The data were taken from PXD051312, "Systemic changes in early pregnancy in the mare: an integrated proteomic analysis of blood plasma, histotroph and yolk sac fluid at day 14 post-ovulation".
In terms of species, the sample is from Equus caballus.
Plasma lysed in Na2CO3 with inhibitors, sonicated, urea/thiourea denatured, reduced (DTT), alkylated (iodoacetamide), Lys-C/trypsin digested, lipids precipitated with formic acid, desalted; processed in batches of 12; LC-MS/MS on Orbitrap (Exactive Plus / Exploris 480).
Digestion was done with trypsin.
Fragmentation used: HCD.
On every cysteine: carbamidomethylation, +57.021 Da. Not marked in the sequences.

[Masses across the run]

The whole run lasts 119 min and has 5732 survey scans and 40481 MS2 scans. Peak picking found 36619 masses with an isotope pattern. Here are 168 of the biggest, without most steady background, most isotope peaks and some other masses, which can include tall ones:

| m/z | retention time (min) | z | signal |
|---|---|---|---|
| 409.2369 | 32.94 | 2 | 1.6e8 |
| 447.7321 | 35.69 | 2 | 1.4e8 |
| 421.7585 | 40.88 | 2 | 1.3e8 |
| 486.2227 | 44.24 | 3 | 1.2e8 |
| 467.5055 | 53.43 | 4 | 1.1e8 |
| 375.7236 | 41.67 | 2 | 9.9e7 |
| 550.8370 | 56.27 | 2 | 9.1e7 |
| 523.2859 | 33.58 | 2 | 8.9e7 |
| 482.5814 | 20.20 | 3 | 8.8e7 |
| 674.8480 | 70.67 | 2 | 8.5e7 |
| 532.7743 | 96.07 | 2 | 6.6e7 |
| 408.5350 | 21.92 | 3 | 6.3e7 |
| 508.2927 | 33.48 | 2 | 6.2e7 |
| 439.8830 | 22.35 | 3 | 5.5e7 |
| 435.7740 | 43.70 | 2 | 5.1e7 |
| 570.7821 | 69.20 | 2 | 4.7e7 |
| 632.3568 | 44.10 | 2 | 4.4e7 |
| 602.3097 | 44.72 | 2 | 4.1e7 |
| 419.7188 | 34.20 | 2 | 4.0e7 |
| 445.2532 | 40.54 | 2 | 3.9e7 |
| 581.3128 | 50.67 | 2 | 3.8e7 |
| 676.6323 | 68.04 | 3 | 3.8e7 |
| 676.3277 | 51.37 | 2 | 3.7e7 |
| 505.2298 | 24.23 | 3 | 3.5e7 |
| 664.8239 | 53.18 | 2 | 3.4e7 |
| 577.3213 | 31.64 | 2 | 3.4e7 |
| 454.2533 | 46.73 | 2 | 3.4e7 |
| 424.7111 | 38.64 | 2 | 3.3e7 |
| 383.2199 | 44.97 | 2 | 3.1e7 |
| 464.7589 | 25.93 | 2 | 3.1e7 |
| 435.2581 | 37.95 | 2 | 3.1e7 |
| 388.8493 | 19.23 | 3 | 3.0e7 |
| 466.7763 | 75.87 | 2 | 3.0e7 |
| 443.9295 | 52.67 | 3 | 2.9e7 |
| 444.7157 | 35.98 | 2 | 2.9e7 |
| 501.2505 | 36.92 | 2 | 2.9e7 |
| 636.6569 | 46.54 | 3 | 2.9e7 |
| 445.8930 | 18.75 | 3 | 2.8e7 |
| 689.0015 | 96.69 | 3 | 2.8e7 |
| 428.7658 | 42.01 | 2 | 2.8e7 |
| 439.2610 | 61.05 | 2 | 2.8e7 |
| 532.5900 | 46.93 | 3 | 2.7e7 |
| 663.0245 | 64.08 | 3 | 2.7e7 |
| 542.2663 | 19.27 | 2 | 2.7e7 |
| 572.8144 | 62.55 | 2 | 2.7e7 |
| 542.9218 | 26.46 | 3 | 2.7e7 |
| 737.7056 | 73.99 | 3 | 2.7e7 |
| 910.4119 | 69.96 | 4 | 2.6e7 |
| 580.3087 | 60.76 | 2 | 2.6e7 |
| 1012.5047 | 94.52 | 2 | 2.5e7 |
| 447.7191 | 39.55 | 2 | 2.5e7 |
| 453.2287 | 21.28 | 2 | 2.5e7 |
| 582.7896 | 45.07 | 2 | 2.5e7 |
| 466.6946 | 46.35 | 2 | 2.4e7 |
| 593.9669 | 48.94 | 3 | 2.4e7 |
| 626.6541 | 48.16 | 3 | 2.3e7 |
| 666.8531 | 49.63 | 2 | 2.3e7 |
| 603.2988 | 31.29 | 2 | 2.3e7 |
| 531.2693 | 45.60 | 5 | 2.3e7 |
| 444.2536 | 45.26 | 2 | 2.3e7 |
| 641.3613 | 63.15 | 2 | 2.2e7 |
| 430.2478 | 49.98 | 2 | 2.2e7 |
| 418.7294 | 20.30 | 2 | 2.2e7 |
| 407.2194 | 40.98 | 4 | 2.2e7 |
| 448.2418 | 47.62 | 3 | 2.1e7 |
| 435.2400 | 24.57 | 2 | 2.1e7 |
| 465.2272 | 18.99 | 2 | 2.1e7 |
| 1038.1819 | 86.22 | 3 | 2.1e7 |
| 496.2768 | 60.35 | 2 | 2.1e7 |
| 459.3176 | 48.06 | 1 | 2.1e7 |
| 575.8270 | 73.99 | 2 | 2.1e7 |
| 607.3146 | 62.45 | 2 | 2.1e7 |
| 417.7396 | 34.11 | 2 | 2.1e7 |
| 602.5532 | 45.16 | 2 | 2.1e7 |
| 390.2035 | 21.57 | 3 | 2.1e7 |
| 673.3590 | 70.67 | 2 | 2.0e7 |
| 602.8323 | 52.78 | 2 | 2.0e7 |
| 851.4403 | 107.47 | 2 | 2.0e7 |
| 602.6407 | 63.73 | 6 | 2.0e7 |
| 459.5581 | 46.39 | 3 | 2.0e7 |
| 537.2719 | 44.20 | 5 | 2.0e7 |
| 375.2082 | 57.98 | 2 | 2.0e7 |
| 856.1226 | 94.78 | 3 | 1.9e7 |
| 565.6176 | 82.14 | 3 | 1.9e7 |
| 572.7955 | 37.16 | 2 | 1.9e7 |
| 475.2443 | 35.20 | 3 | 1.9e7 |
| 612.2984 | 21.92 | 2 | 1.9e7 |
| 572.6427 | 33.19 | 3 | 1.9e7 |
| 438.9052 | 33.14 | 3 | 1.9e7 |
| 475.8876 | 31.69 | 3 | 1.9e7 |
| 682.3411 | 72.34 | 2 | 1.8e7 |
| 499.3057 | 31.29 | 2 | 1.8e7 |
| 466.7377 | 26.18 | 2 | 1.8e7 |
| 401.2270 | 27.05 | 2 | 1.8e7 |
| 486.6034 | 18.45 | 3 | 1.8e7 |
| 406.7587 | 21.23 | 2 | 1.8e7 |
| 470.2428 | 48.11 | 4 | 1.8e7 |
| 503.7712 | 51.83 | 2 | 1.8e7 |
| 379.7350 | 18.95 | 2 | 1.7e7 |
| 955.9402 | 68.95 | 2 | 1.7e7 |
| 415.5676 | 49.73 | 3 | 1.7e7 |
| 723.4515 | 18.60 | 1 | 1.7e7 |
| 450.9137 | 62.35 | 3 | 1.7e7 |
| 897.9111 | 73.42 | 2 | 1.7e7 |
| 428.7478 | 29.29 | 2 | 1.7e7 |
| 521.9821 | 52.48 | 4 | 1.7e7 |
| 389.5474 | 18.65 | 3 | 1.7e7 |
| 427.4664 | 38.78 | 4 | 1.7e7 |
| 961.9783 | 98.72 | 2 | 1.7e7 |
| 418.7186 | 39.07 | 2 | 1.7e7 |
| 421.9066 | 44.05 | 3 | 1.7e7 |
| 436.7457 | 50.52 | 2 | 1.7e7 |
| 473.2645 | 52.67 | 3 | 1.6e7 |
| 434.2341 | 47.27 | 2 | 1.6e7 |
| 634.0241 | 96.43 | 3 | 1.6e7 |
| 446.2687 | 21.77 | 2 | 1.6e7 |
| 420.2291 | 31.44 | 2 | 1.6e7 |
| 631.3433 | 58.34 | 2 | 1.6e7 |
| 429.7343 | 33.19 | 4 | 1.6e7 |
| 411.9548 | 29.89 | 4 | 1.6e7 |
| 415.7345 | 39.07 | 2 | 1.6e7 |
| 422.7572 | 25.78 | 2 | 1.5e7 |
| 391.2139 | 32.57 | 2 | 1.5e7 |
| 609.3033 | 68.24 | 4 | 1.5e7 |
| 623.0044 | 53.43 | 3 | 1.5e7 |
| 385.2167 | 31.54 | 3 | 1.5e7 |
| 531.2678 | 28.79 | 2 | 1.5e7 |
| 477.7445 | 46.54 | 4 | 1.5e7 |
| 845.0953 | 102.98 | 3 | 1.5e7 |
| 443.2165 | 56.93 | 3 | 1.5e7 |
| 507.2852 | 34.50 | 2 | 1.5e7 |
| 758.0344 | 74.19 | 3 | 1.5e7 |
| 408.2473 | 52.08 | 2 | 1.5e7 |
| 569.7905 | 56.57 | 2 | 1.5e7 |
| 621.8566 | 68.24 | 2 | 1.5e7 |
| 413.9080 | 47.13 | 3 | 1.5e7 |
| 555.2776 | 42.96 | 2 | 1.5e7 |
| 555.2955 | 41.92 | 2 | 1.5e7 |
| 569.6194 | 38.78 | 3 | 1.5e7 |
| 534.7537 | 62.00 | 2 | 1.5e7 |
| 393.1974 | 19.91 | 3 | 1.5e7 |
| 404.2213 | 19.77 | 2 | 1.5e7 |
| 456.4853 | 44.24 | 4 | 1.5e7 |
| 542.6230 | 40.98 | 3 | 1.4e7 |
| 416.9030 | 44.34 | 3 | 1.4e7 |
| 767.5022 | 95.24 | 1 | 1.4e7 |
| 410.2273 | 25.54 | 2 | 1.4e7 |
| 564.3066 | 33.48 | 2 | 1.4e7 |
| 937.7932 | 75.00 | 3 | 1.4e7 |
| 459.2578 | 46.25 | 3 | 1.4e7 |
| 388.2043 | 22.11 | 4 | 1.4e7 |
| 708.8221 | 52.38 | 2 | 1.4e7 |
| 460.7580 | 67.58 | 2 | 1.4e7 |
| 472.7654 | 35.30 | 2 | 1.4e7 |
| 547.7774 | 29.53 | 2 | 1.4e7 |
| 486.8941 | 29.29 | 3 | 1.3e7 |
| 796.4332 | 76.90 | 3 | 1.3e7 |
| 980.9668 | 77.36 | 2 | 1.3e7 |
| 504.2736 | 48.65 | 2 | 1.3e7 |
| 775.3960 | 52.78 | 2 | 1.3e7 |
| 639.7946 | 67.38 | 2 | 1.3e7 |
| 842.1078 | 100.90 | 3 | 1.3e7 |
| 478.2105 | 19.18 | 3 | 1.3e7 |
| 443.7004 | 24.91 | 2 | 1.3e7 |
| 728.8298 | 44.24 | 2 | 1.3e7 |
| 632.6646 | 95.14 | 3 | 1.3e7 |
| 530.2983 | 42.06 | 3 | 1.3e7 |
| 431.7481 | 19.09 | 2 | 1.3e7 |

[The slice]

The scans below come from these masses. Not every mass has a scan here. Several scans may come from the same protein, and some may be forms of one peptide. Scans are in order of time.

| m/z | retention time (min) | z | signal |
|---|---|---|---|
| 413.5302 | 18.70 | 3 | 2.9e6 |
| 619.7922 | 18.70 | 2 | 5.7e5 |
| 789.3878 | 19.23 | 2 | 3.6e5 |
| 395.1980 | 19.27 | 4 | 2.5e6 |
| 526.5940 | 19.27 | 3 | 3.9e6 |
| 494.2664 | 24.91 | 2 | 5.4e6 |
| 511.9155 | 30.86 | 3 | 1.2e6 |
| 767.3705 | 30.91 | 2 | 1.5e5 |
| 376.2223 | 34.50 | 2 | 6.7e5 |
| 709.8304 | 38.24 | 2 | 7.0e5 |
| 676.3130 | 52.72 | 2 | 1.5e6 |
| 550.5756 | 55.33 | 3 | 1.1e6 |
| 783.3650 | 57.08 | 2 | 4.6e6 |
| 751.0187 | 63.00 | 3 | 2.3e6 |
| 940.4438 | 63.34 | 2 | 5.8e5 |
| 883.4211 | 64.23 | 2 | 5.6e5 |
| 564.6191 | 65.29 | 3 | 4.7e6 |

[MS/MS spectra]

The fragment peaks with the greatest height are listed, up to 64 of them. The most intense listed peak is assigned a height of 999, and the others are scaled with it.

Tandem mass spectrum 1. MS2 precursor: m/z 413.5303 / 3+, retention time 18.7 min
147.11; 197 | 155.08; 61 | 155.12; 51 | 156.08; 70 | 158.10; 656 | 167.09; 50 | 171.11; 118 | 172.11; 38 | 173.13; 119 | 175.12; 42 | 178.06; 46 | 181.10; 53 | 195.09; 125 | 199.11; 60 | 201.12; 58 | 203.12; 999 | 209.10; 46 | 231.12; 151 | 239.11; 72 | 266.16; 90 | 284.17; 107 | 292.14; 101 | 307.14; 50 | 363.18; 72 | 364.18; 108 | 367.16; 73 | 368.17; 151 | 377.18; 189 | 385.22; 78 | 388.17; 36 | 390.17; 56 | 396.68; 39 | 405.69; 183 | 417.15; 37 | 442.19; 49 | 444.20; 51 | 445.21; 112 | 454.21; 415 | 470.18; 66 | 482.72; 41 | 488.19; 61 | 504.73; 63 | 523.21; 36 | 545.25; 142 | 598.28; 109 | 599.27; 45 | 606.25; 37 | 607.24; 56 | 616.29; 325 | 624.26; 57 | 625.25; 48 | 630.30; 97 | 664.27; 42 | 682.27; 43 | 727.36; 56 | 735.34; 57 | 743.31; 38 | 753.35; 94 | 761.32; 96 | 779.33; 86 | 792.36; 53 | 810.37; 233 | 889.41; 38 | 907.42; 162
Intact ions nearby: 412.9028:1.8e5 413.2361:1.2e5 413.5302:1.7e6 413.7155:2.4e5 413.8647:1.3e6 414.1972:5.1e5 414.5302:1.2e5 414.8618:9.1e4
Possible sequences:
* MVTPGHACTHK, very high
Protein: Fructose-bisphosphate aldolase (ALDOA, A0A3Q2L254)
Peak annotations:
- 203.12: a2
- 454.21: y8^2
- 616.29: y5
- 810.37: y7
- 147.11: y1
- 377.18: y6^2
- 405.69: y7^2
- 907.42: y8
- 368.17: y6-H2O^2
- 231.12: b2
- 545.25: y4
- 195.09: int. GH
- 173.13: int. VT-CO
- 171.11: int. TP-CO
- 445.21: y8-H2O^2
- 598.28: y5-H2O
- 284.17: y2
- 292.14: int. PGH
- 753.35: y6
- 266.16: y2-H2O
- 385.22: y3
- 239.11: int. TH
- 363.18: int. PGHA
- 470.18: int. HACT
- 504.73: y9^2
- 155.08: int. PG
- 199.11: int. TP
- 201.12: int. VT
- 735.34: y6-H2O
- 624.26: int. PGHACT
- 792.36: y7-H2O
- 181.10: int. TP-H2O
- 167.09: int. GH-CO
- 209.10: int. HA
- 396.68: y7-H2O^2
- 889.41: y8-H2O
- 523.21: int. PGHAC

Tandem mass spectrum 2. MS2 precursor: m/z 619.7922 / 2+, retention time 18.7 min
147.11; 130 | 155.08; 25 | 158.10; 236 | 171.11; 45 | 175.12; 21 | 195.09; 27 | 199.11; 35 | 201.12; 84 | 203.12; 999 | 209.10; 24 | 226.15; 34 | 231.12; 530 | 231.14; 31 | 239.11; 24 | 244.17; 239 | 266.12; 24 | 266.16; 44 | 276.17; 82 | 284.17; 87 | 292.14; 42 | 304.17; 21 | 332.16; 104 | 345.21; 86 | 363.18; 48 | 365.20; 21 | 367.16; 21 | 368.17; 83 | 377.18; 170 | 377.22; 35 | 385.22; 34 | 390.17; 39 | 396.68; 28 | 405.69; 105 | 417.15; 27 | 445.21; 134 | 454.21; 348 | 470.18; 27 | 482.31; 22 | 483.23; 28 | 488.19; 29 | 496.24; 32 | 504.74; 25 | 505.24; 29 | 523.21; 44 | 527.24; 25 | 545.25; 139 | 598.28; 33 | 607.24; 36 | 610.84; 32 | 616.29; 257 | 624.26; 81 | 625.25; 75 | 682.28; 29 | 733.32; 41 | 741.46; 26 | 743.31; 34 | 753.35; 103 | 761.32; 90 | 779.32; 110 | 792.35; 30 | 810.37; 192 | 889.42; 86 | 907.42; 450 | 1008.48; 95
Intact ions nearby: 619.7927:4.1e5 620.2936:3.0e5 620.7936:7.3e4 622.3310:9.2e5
The same neutral mass as scan 1, in a different charge state and at about the same time. Recurring here: that scan's y5, y6, y6^2, y7, y7^2, y8, y8^2 and y9^2.
Possible sequences:
* MVTPGHACTHK, very high
Protein: Fructose-bisphosphate aldolase (ALDOA, A0A3Q2L254)
Peak annotations:
- 203.12: a2
- 231.12: b2
- 907.42: y8
- 454.21: y8^2
- 616.29: y5
- 810.37: y7
- 377.18: y6^2
- 545.25: y4
- 445.21: y8-H2O^2
- 147.11: y1
- 405.69: y7^2
- 332.16: b3
- 753.35: y6
- 284.17: y2
- 889.42: y8-H2O
- 201.12: int. VT
- 368.17: y6-H2O^2
- 624.26: int. PGHACT
- 363.18: int. PGHA
- 171.11: int. TP-CO
- 523.21: int. PGHAC
- 266.16: y2-H2O
- 292.14: int. PGH
- 199.11: int. TP
- 385.22: y3
- 598.28: y5-H2O
- 792.35: y7-H2O
- 505.24: y9^2 iso1
- 396.68: y7-H2O^2
- 470.18: int. HACT
- 195.09: int. GH
- 155.08: int. PG
- 527.24: y4-H2O
- 504.74: y9^2
- 209.10: int. HA
- 239.11: int. TH
- 304.17: a3

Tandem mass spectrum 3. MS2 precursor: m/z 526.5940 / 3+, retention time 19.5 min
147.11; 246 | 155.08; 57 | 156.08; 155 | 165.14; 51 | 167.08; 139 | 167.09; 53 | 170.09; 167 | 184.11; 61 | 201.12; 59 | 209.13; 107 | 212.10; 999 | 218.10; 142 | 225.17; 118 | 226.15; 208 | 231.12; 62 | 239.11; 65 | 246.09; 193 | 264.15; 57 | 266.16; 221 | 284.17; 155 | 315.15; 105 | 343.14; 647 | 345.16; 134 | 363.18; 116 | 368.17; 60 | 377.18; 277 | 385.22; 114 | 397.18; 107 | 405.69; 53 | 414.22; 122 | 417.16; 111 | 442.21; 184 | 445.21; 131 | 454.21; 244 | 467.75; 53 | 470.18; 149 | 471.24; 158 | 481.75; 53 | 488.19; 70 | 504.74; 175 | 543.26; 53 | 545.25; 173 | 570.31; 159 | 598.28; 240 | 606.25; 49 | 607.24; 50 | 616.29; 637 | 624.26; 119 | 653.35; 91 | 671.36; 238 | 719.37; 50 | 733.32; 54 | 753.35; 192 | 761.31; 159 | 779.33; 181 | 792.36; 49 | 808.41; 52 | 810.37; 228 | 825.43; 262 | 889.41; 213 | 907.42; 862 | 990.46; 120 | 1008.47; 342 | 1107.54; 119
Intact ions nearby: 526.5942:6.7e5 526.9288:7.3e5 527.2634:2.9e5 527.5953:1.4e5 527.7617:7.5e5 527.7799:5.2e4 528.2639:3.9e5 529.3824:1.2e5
Compared with scan 2, the neutral mass is about 339.19 Da heavier. Shared peaks include scan 2's y5, y6, y6^2, y7, y7^2, y8, y8^2 and y9^2. Moved by the same mass: scan 2's b2 to 570.31 (b5 here), b3 to 671.36 (b6 here).
Possible sequences:
* KPNMVTPGHACTHK, very high
Protein: Fructose-bisphosphate aldolase (ALDOA, A0A3Q2L254)
Peak annotations:
- 212.10: int. PN
- 907.42: y8
- 343.14: int. PNM
- 616.29: y5
- 1008.47: y9
- 377.18: y6^2
- 825.43: b8
- 147.11: y1
- 454.21: y8^2
- 598.28: y5-H2O
- 671.36: b6
- 810.37: y7
- 266.16: y2-H2O
- 889.41: y8-H2O
- 226.15: b2
- 246.09: int. NM
- 753.35: y6
- 442.21: int. PNMV
- 504.74: y9^2
- 545.25: y4
- 570.31: b5
- 471.24: b4
- 284.17: y2
- 470.18: int. HACT
- 218.10: int. NM-CO
- 345.16: int. NMV
- 445.21: y8-H2O^2
- 990.46: y9-H2O
- 624.26: int. PGHACT
- 1107.54: y10
- 363.18: int. PGHA
- 385.22: y3
- 209.13: b2-NH3
- 653.35: b6-H2O
- 239.11: int. TH
- 231.12: int. MV
- 184.11: y3-H2O^2
- 368.17: y6-H2O^2
- 201.12: int. VT
- 155.08: int. PG
- 405.69: y7^2
- 543.26: int. PNMVT
- 481.75: b9^2
- 808.41: b8-NH3
- 792.36: y7-H2O

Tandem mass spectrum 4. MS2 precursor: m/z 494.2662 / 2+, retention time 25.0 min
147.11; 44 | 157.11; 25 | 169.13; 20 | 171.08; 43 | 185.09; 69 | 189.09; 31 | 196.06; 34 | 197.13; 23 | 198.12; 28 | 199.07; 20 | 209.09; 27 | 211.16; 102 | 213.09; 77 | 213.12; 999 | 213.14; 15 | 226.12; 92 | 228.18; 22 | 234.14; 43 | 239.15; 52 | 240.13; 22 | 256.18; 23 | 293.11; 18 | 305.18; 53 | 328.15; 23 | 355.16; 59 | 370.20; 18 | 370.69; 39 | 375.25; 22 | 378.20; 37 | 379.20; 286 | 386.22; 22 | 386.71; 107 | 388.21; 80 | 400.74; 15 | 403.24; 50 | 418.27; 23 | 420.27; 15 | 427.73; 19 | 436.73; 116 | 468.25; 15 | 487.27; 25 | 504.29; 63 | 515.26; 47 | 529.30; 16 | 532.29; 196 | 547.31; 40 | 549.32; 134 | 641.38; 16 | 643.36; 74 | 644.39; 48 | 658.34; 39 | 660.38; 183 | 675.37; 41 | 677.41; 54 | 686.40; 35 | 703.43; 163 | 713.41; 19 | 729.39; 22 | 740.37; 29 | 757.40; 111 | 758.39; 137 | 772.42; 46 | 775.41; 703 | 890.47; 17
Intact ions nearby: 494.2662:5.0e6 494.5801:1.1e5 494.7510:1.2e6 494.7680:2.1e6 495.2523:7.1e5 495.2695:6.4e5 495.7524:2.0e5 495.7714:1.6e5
Possible sequences: none found

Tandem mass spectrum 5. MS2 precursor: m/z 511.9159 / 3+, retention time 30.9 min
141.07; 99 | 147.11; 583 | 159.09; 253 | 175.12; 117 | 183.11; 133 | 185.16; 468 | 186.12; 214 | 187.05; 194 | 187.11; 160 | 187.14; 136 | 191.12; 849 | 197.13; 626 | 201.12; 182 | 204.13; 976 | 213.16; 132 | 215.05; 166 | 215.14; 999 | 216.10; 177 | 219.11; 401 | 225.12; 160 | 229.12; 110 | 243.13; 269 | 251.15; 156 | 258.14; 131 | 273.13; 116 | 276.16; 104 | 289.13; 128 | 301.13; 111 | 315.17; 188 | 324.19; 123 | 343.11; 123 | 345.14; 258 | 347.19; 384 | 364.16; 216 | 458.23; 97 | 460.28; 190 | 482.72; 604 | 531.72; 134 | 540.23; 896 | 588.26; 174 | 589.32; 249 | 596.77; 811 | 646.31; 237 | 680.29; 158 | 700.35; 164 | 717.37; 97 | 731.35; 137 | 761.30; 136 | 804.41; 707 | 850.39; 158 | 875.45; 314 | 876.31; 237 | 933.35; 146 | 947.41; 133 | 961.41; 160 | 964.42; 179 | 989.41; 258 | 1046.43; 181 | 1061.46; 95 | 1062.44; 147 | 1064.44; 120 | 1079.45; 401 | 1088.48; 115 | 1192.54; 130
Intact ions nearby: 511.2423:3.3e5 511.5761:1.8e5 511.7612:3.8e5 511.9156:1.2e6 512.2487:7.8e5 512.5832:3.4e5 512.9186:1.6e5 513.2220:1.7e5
Possible sequences:
* ELVLDNCRSNEGK, very high
Protein: Acidic leucine-rich nuclear phosphoprotein 32 family member (ANP32A, A0A3Q2HNB9)
Peak annotations:
- 215.14: a2
- 204.13: y2
- 540.23: y9^2
- 596.77: y10^2
- 482.72: y8^2
- 147.11: y1
- 185.16: int. LV-CO
- 1079.45: y9
- 243.13: b2
- 646.31: y11^2
- 186.12: y2-H2O
- 315.17: y3-H2O
- 201.12: int. LD-CO
- 964.42: y8
- 588.26: y10-NH3^2
- 225.12: b2-H2O
- 187.11: y2-NH3
- 850.39: y7
- 1062.44: y9-NH3
- 531.72: y9-NH3^2
- 947.41: y8-NH3
- 213.16: int. LV
- 1192.54: y10
- 324.19: b3-H2O
- 229.12: int. LD

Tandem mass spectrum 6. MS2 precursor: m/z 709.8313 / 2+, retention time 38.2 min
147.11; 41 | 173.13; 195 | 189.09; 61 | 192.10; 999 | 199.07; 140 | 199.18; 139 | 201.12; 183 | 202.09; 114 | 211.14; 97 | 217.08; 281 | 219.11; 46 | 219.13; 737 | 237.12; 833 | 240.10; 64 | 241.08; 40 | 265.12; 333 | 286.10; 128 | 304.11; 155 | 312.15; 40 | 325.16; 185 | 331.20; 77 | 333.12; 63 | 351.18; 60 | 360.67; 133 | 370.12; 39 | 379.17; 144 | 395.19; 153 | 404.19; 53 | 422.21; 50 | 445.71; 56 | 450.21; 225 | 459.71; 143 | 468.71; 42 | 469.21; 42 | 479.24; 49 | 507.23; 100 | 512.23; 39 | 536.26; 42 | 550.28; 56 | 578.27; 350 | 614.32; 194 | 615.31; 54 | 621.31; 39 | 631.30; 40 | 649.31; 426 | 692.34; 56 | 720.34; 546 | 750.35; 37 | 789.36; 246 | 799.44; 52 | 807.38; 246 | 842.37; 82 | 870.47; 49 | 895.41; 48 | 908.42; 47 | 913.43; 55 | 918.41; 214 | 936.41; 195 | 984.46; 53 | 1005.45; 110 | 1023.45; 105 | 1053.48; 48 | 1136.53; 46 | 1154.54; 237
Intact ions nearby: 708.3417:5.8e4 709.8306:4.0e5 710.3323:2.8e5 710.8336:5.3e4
Possible sequences:
* YTPSGHAGAAASESL, moderate
Protein: Fructose-bisphosphate aldolase (ALDOA, A0A3Q2L254), if the peptide is right
Peak annotations:
- 237.12: a2
- 219.13: y2
- 265.12: b2
- 1154.54: y13
- 450.21: int. PSGHA
- 201.12: y2-H2O
- 304.11: int. SES
- 379.17: int. PSGH
- 286.10: int. SES-H2O
- 507.23: int. PSGHAG
- 842.37: b9
- 913.43: b10
- 984.46: b11
- 1053.48: b12-H2O
- 895.41: b10-H2O
- 1136.53: y13-H2O
- 536.26: b12^2

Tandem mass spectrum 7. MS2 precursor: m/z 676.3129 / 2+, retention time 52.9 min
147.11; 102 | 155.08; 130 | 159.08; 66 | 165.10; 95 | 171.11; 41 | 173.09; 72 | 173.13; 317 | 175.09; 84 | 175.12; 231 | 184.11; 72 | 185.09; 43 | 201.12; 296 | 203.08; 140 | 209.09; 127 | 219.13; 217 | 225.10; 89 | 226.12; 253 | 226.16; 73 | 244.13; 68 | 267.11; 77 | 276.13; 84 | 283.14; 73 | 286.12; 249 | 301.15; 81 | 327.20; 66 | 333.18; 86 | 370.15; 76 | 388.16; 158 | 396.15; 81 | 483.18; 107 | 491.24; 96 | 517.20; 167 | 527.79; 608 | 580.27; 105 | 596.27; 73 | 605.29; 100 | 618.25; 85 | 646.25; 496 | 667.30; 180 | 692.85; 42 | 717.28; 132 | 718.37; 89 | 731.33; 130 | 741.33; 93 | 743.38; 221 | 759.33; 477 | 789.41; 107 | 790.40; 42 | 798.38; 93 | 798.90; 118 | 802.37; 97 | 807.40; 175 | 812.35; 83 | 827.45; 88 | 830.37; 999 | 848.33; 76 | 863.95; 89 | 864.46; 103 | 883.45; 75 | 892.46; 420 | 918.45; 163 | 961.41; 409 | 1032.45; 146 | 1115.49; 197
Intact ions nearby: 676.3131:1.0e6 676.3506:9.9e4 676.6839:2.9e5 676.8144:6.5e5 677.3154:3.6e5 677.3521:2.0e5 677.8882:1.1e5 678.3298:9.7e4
Possible sequences:
* YSHEEIAMATVT, very high
Protein: Fructose-bisphosphate aldolase (ALDOA, A0A3Q2L254)
Peak annotations:
- 830.37: b7
- 646.25: b5
- 759.33: b6
- 961.41: b8
- 201.12: y2-H2O
- 219.13: y2
- 1115.49: b10-H2O
- 667.30: prec-H2O^2
- 517.20: b4
- 388.16: b3
- 1032.45: b9
- 731.33: a6
- 483.18: int. SHEE
- 802.37: a7
- 618.25: a5
- 812.35: b7-H2O
- 396.15: int. HEE
- 370.15: b3-H2O

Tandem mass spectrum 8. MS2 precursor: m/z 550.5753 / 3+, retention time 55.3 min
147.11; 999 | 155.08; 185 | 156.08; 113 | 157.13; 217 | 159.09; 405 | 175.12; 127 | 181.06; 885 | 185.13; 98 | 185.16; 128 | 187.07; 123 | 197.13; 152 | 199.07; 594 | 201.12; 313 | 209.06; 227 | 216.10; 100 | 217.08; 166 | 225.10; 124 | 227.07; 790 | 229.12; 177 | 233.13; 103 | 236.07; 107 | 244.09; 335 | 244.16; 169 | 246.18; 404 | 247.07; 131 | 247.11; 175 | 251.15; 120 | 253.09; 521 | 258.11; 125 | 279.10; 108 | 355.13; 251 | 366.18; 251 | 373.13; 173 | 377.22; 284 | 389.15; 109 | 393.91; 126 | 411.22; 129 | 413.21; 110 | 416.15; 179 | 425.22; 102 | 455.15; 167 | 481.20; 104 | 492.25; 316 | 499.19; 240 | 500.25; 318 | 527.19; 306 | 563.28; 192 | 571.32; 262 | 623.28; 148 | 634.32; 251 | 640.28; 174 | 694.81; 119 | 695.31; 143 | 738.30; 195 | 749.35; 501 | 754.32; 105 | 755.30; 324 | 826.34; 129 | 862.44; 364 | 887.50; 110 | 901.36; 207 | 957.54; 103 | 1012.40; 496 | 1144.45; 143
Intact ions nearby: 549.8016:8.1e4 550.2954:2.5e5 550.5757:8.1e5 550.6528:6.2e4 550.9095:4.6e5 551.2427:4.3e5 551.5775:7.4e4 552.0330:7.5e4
Possible sequences:
* EDQYDHLDAADMVK, very high
Protein: Heat shock 70 kDa protein 4 (HSPA4, F6YZJ4)
Peak annotations:
- 147.11: y1
- 227.07: b2-H2O
- 749.35: y7
- 246.18: y2
- 862.44: y8
- 500.25: y9^2
- 492.25: y4
- 377.22: y3
- 355.13: b3-H2O
- 366.18: int. DHL
- 634.32: y6
- 563.28: y5
- 416.15: int. YDH
- 373.13: b3
- 217.08: a2
- 695.31: y12-NH3^2 iso1
- 258.11: int. DAA
- 694.81: y12-NH3^2
- 389.15: int. AADM
- 481.20: int. DHLD

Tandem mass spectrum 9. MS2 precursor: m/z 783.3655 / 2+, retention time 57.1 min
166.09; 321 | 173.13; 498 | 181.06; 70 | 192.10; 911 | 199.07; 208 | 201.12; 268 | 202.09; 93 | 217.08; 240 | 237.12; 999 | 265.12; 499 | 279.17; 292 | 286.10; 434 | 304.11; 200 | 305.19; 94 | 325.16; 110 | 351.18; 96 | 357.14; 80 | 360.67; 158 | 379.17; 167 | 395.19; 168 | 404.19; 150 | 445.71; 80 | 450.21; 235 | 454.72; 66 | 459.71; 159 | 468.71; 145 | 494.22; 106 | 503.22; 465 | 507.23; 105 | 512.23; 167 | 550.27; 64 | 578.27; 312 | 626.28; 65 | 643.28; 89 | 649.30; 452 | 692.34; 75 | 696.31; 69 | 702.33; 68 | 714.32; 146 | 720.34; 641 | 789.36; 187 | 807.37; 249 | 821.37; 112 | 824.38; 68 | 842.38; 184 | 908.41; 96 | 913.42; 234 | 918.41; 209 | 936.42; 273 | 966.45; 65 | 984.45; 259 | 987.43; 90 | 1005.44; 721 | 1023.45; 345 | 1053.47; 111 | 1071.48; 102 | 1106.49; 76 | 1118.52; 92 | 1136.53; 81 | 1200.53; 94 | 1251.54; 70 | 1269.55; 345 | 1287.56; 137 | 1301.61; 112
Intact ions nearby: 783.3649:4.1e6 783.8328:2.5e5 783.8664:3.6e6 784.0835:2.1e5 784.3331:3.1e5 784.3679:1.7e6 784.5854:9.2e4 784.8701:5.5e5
Possible sequences:
* YTPSGHAGAAASESLF, very high
Protein: Fructose-bisphosphate aldolase (ALDOA, A0A3Q2L254)
Peak annotations:
- 237.12: a2
- 265.12: b2
- 286.10: int. SES-H2O
- 1269.55: b14-H2O
- 166.09: y1
- 279.17: y2
- 984.45: b11
- 450.21: int. PSGHA
- 913.42: b10
- 304.11: int. SES
- 842.38: b9
- 379.17: int. PSGH
- 714.32: b7
- 1287.56: b14
- 1301.61: y14
- 1053.47: b12-H2O
- 507.23: int. PSGHAG
- 1071.48: b12
- 1200.53: b13
- 643.28: b6
- 696.31: b7-H2O
- 824.38: b9-H2O
- 966.45: b11-H2O

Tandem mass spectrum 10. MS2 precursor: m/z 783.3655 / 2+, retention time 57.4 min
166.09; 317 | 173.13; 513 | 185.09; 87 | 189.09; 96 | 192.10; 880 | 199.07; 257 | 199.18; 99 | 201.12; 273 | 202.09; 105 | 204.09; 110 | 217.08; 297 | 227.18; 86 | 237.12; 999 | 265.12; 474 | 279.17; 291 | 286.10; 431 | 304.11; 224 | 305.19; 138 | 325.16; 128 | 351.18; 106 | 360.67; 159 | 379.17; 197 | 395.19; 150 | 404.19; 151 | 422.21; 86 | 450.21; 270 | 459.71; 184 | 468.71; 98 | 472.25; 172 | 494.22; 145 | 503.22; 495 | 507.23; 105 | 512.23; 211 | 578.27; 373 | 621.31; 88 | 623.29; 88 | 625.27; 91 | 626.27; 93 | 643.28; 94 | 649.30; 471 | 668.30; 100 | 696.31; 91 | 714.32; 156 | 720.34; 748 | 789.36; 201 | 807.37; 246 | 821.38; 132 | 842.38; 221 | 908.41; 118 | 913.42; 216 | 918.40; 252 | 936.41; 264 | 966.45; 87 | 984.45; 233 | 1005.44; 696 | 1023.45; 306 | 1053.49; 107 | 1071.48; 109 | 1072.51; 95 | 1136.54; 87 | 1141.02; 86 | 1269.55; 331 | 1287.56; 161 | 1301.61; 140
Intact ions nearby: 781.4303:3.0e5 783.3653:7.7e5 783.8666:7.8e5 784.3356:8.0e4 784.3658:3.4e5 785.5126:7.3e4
Same precursor as scan 9 and at about the same time. Shared peaks include that scan's b9, b10, b11, b12, b14, y1, y2 and y14.
Possible sequences:
* YTPSGHAGAAASESLF, very high
Protein: Fructose-bisphosphate aldolase (ALDOA, A0A3Q2L254)
Peak annotations:
- 237.12: a2
- 265.12: b2
- 286.10: int. SES-H2O
- 1269.55: b14-H2O
- 166.09: y1
- 279.17: y2
- 450.21: int. PSGHA
- 984.45: b11
- 304.11: int. SES
- 842.38: b9
- 913.42: b10
- 379.17: int. PSGH
- 1287.56: b14
- 714.32: b7
- 1301.61: y14
- 1071.48: b12
- 1053.49: b12-H2O
- 507.23: int. PSGHAG
- 643.28: b6
- 625.27: b6-H2O
- 696.31: b7-H2O
- 966.45: b11-H2O

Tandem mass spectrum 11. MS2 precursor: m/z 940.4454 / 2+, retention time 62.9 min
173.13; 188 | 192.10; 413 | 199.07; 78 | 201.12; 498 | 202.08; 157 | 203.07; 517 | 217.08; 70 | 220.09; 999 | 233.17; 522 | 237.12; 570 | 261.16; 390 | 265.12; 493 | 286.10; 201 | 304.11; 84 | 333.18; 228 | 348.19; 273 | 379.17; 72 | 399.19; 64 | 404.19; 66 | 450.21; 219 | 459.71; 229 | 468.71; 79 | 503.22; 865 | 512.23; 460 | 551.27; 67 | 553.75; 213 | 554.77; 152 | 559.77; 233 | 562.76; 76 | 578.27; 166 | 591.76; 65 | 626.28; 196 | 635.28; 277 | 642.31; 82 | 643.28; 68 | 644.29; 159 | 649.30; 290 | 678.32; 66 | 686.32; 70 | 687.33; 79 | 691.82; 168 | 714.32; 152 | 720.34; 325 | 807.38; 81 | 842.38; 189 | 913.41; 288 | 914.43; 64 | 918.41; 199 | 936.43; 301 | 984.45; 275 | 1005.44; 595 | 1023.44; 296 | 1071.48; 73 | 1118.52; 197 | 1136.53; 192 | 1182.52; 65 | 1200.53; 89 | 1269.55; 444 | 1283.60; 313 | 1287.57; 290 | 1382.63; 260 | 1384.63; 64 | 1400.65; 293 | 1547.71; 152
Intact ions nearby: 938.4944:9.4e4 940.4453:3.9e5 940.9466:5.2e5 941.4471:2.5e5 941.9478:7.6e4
Compared with scan 9, this peptide measures about 314.16 Da heavier. Shared peaks include scan 9's b6, b7, b9, b10, b11, b12, b13 and b14.
Possible sequences:
* YTPSGHAGAAASESLFISN, very high
Protein: Fructose-bisphosphate aldolase (ALDOA, A0A3Q2L254)
Peak annotations:
- 220.09: y2
- 237.12: a2
- 233.17: int. LF-CO
- 203.07: y2-NH3
- 201.12: int. SL
- 265.12: b2
- 1269.55: b14-H2O
- 261.16: int. LF
- 1400.65: b15
- 1287.57: b14
- 913.41: b10
- 635.28: b14-H2O^2
- 984.45: b11
- 348.19: int. SLF
- 1382.63: b15-H2O
- 333.18: y3
- 450.21: int. PSGHA
- 286.10: int. SES-H2O
- 842.38: b9
- 173.13: int. SL-CO
- 691.82: b15-H2O^2
- 644.29: b14^2
- 202.08: y2-H2O
- 1547.71: b16
- 714.32: b7
- 1200.53: b13
- 304.11: int. SES
- 199.07: int. SE-H2O
- 1071.48: b12
- 379.17: int. PSGH
- 217.08: int. SE
- 643.28: b6
- 591.76: b13-H2O^2
- 1182.52: b13-H2O

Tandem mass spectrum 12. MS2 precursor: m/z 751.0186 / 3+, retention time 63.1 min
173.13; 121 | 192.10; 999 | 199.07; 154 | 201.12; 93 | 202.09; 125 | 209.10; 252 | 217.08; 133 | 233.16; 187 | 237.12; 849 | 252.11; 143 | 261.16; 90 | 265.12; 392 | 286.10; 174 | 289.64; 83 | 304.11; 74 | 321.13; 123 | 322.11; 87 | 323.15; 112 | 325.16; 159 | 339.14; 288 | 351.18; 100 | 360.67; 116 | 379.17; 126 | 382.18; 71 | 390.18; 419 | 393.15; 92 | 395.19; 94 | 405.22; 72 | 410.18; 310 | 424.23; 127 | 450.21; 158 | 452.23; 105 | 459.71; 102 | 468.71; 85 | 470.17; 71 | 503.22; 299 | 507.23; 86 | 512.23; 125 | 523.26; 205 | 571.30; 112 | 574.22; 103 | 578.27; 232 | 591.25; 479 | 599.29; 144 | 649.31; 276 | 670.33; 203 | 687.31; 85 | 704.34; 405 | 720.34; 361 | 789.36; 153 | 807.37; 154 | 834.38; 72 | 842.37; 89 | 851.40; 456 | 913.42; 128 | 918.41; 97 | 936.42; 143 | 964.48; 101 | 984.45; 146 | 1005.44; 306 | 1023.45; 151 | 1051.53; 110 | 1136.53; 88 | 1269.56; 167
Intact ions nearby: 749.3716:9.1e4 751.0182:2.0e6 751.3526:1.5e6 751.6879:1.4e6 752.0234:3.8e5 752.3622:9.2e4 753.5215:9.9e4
Relative to scan 11, the neutral mass is about 371.16 Da heavier. Shared peaks include that scan's b2, b9, b10 and b11. Moved by the same mass: scan 11's y2 to 591.25 (y5 here), y3 to 704.34 (y6 here).
Possible sequences:
* YTPSGHAGAAASESLFISNHAY, high
Protein: Fructose-bisphosphate aldolase (ALDOA, A0A3Q2L254)
Peak annotations:
- 237.12: a2
- 591.25: y5
- 851.40: y7
- 390.18: y3
- 704.34: y6
- 265.12: b2
- 410.18: int. SNHA
- 339.14: int. SNH
- 286.10: int. SES-H2O
- 1269.56: b14-H2O
- 450.21: int. PSGHA
- 984.45: b11
- 913.42: b10
- 379.17: int. PSGH
- 321.13: int. SNH-H2O
- 323.15: int. NHA
- 1051.53: y9
- 452.23: int. ISNH
- 574.22: y5-NH3
- 964.48: y8
- 842.37: b9
- 507.23: int. PSGHAG
- 687.31: y6-NH3
- 304.11: int. SES
- 834.38: y7-NH3

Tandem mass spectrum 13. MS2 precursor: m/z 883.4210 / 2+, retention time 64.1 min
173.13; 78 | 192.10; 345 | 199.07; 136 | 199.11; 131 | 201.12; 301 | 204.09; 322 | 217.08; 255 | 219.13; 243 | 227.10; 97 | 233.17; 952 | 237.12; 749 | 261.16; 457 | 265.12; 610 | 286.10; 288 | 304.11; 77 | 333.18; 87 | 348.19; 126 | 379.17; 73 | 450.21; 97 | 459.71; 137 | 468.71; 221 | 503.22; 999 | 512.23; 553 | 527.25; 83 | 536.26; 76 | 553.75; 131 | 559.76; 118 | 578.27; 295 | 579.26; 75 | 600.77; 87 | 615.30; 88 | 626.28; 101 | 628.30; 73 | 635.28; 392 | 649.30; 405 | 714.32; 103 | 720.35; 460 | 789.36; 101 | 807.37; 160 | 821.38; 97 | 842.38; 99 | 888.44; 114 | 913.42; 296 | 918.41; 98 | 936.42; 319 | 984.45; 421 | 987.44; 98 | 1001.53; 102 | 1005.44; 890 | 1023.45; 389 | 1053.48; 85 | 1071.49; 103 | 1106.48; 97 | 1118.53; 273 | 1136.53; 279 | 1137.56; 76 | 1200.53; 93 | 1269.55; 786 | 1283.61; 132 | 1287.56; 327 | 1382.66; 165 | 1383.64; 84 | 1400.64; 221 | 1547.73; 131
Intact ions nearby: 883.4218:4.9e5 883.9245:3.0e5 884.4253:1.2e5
Against scan 11, this peptide measures about 114.05 Da lighter. Recurring here: that scan's b9, b10, b11, b12, b13, b14, b15 and b16. Moved by the same mass: scan 11's y3 to 219.13 (y2 here).
Possible sequences:
* YTPSGHAGAAASESLFIS, very high
Protein: Fructose-bisphosphate aldolase (ALDOA, A0A3Q2L254)
Peak annotations:
- 1269.55: b14-H2O
- 237.12: a2
- 265.12: b2
- 984.45: b11
- 635.28: b14-H2O^2
- 1287.56: b14
- 201.12: y2-H2O
- 913.42: b10
- 286.10: int. SES-H2O
- 219.13: y2
- 1400.64: b15
- 1382.66: b15-H2O
- 1547.73: b16
- 348.19: y3-H2O
- 1071.49: b12
- 714.32: b7
- 842.38: b9
- 450.21: int. PSGHA
- 1200.53: b13
- 600.77: b13^2
- 1053.48: b12-H2O
- 527.25: b12-H2O^2
- 304.11: int. SES
- 379.17: int. PSGH

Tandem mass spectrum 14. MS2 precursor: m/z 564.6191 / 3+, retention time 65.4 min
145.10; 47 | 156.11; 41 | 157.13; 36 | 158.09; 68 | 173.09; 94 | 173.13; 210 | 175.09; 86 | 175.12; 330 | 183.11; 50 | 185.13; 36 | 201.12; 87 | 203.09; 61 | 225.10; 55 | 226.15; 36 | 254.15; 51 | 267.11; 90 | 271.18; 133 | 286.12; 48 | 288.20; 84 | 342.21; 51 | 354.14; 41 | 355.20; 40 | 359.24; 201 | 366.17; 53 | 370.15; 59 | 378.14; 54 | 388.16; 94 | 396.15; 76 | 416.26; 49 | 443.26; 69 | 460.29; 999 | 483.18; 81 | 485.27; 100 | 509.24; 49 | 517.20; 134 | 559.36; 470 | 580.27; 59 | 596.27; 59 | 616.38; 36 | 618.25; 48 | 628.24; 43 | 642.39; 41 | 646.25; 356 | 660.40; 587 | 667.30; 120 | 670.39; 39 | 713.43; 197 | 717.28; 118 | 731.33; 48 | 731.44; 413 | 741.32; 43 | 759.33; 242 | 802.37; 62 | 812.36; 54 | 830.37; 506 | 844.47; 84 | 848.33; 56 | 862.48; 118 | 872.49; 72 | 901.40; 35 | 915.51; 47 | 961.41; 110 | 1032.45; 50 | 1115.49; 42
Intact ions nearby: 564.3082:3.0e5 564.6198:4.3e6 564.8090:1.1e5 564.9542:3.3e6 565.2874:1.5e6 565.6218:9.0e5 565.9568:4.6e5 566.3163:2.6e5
Compared with scan 7, the neutral mass is about 340.22 Da heavier. Recurring here: scan 7's b3, b4, b5, b6, b7, b8 and b9. Moved by the same mass: that scan's y2 to 559.36 (y5 here).
Possible sequences:
* YSHEEIAMATVTALR, very high
Protein: Fructose-bisphosphate aldolase (ALDOA, A0A3Q2L254)
Peak annotations:
- 460.29: y4
- 660.40: y6
- 830.37: b7
- 559.36: y5
- 731.44: y7
- 646.25: b5
- 175.12: y1
- 759.33: b6
- 173.13: int. TV-CO
- 359.24: y3
- 713.43: y7-H2O
- 517.20: b4
- 271.18: y2-NH3
- 667.30: b12^2
- 862.48: y8
- 961.41: b8
- 173.09: int. AT
- 388.16: b3
- 267.11: int. HE
- 201.12: int. TV
- 175.09: int. AM-CO
- 288.20: y2
- 844.47: y8-H2O
- 483.18: int. SHEE
- 396.15: int. HEE
- 443.26: y4-NH3
- 158.09: y1-NH3
- 802.37: a7
- 203.09: int. AM
- 370.15: b3-H2O
- 225.10: int. SH
- 378.14: int. HEE-H2O
- 812.36: b7-H2O
- 342.21: y3-NH3
- 183.11: int. TV-H2O
- 1032.45: b9
- 509.24: int. HEEI
- 731.33: a6
- 618.25: a5
- 915.51: y9-H2O
- 145.10: int. AT-CO
- 628.24: b5-H2O
- 741.32: b6-H2O
- 1115.49: b10-H2O
- 642.39: y6-H2O
- 185.13: int. IA
- 157.13: int. IA-CO

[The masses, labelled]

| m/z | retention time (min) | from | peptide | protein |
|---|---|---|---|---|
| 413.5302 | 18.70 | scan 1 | MVTPGHACTHK | ALDOA |
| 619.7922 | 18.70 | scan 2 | MVTPGHACTHK | ALDOA |
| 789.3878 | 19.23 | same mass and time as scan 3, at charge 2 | KPNMVTPGHACTHK | ALDOA |
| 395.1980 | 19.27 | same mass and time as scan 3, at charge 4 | KPNMVTPGHACTHK | ALDOA |
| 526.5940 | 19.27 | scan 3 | KPNMVTPGHACTHK | ALDOA |
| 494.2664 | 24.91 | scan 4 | unknown | - |
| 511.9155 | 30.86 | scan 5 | ELVLDNCRSNEGK | ANP32A |
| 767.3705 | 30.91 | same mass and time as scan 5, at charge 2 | ELVLDNCRSNEGK | ANP32A |
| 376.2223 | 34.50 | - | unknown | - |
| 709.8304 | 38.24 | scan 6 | YTPSGHAGAAASESL (uncertain) | ALDOA, if the peptide is right |
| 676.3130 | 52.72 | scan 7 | YSHEEIAMATVT | ALDOA |
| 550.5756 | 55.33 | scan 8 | EDQYDHLDAADMVK | HSPA4 |
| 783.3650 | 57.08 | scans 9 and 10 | YTPSGHAGAAASESLF | ALDOA |
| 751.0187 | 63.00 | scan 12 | YTPSGHAGAAASESLFISNHAY | ALDOA |
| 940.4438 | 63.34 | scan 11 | YTPSGHAGAAASESLFISN | ALDOA |
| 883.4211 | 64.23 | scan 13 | YTPSGHAGAAASESLFIS | ALDOA |
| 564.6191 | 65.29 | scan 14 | YSHEEIAMATVTALR | ALDOA |

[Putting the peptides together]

- Scans 1, 2, 3, 7, 9, 10, 11, 12, 13 and 14: 8 peptides of Fructose-bisphosphate aldolase (ALDOA, A0A3Q2L254). These scans cover residues 274-302 and 387-408 of its 408 residues. Scan 6 may belong here too.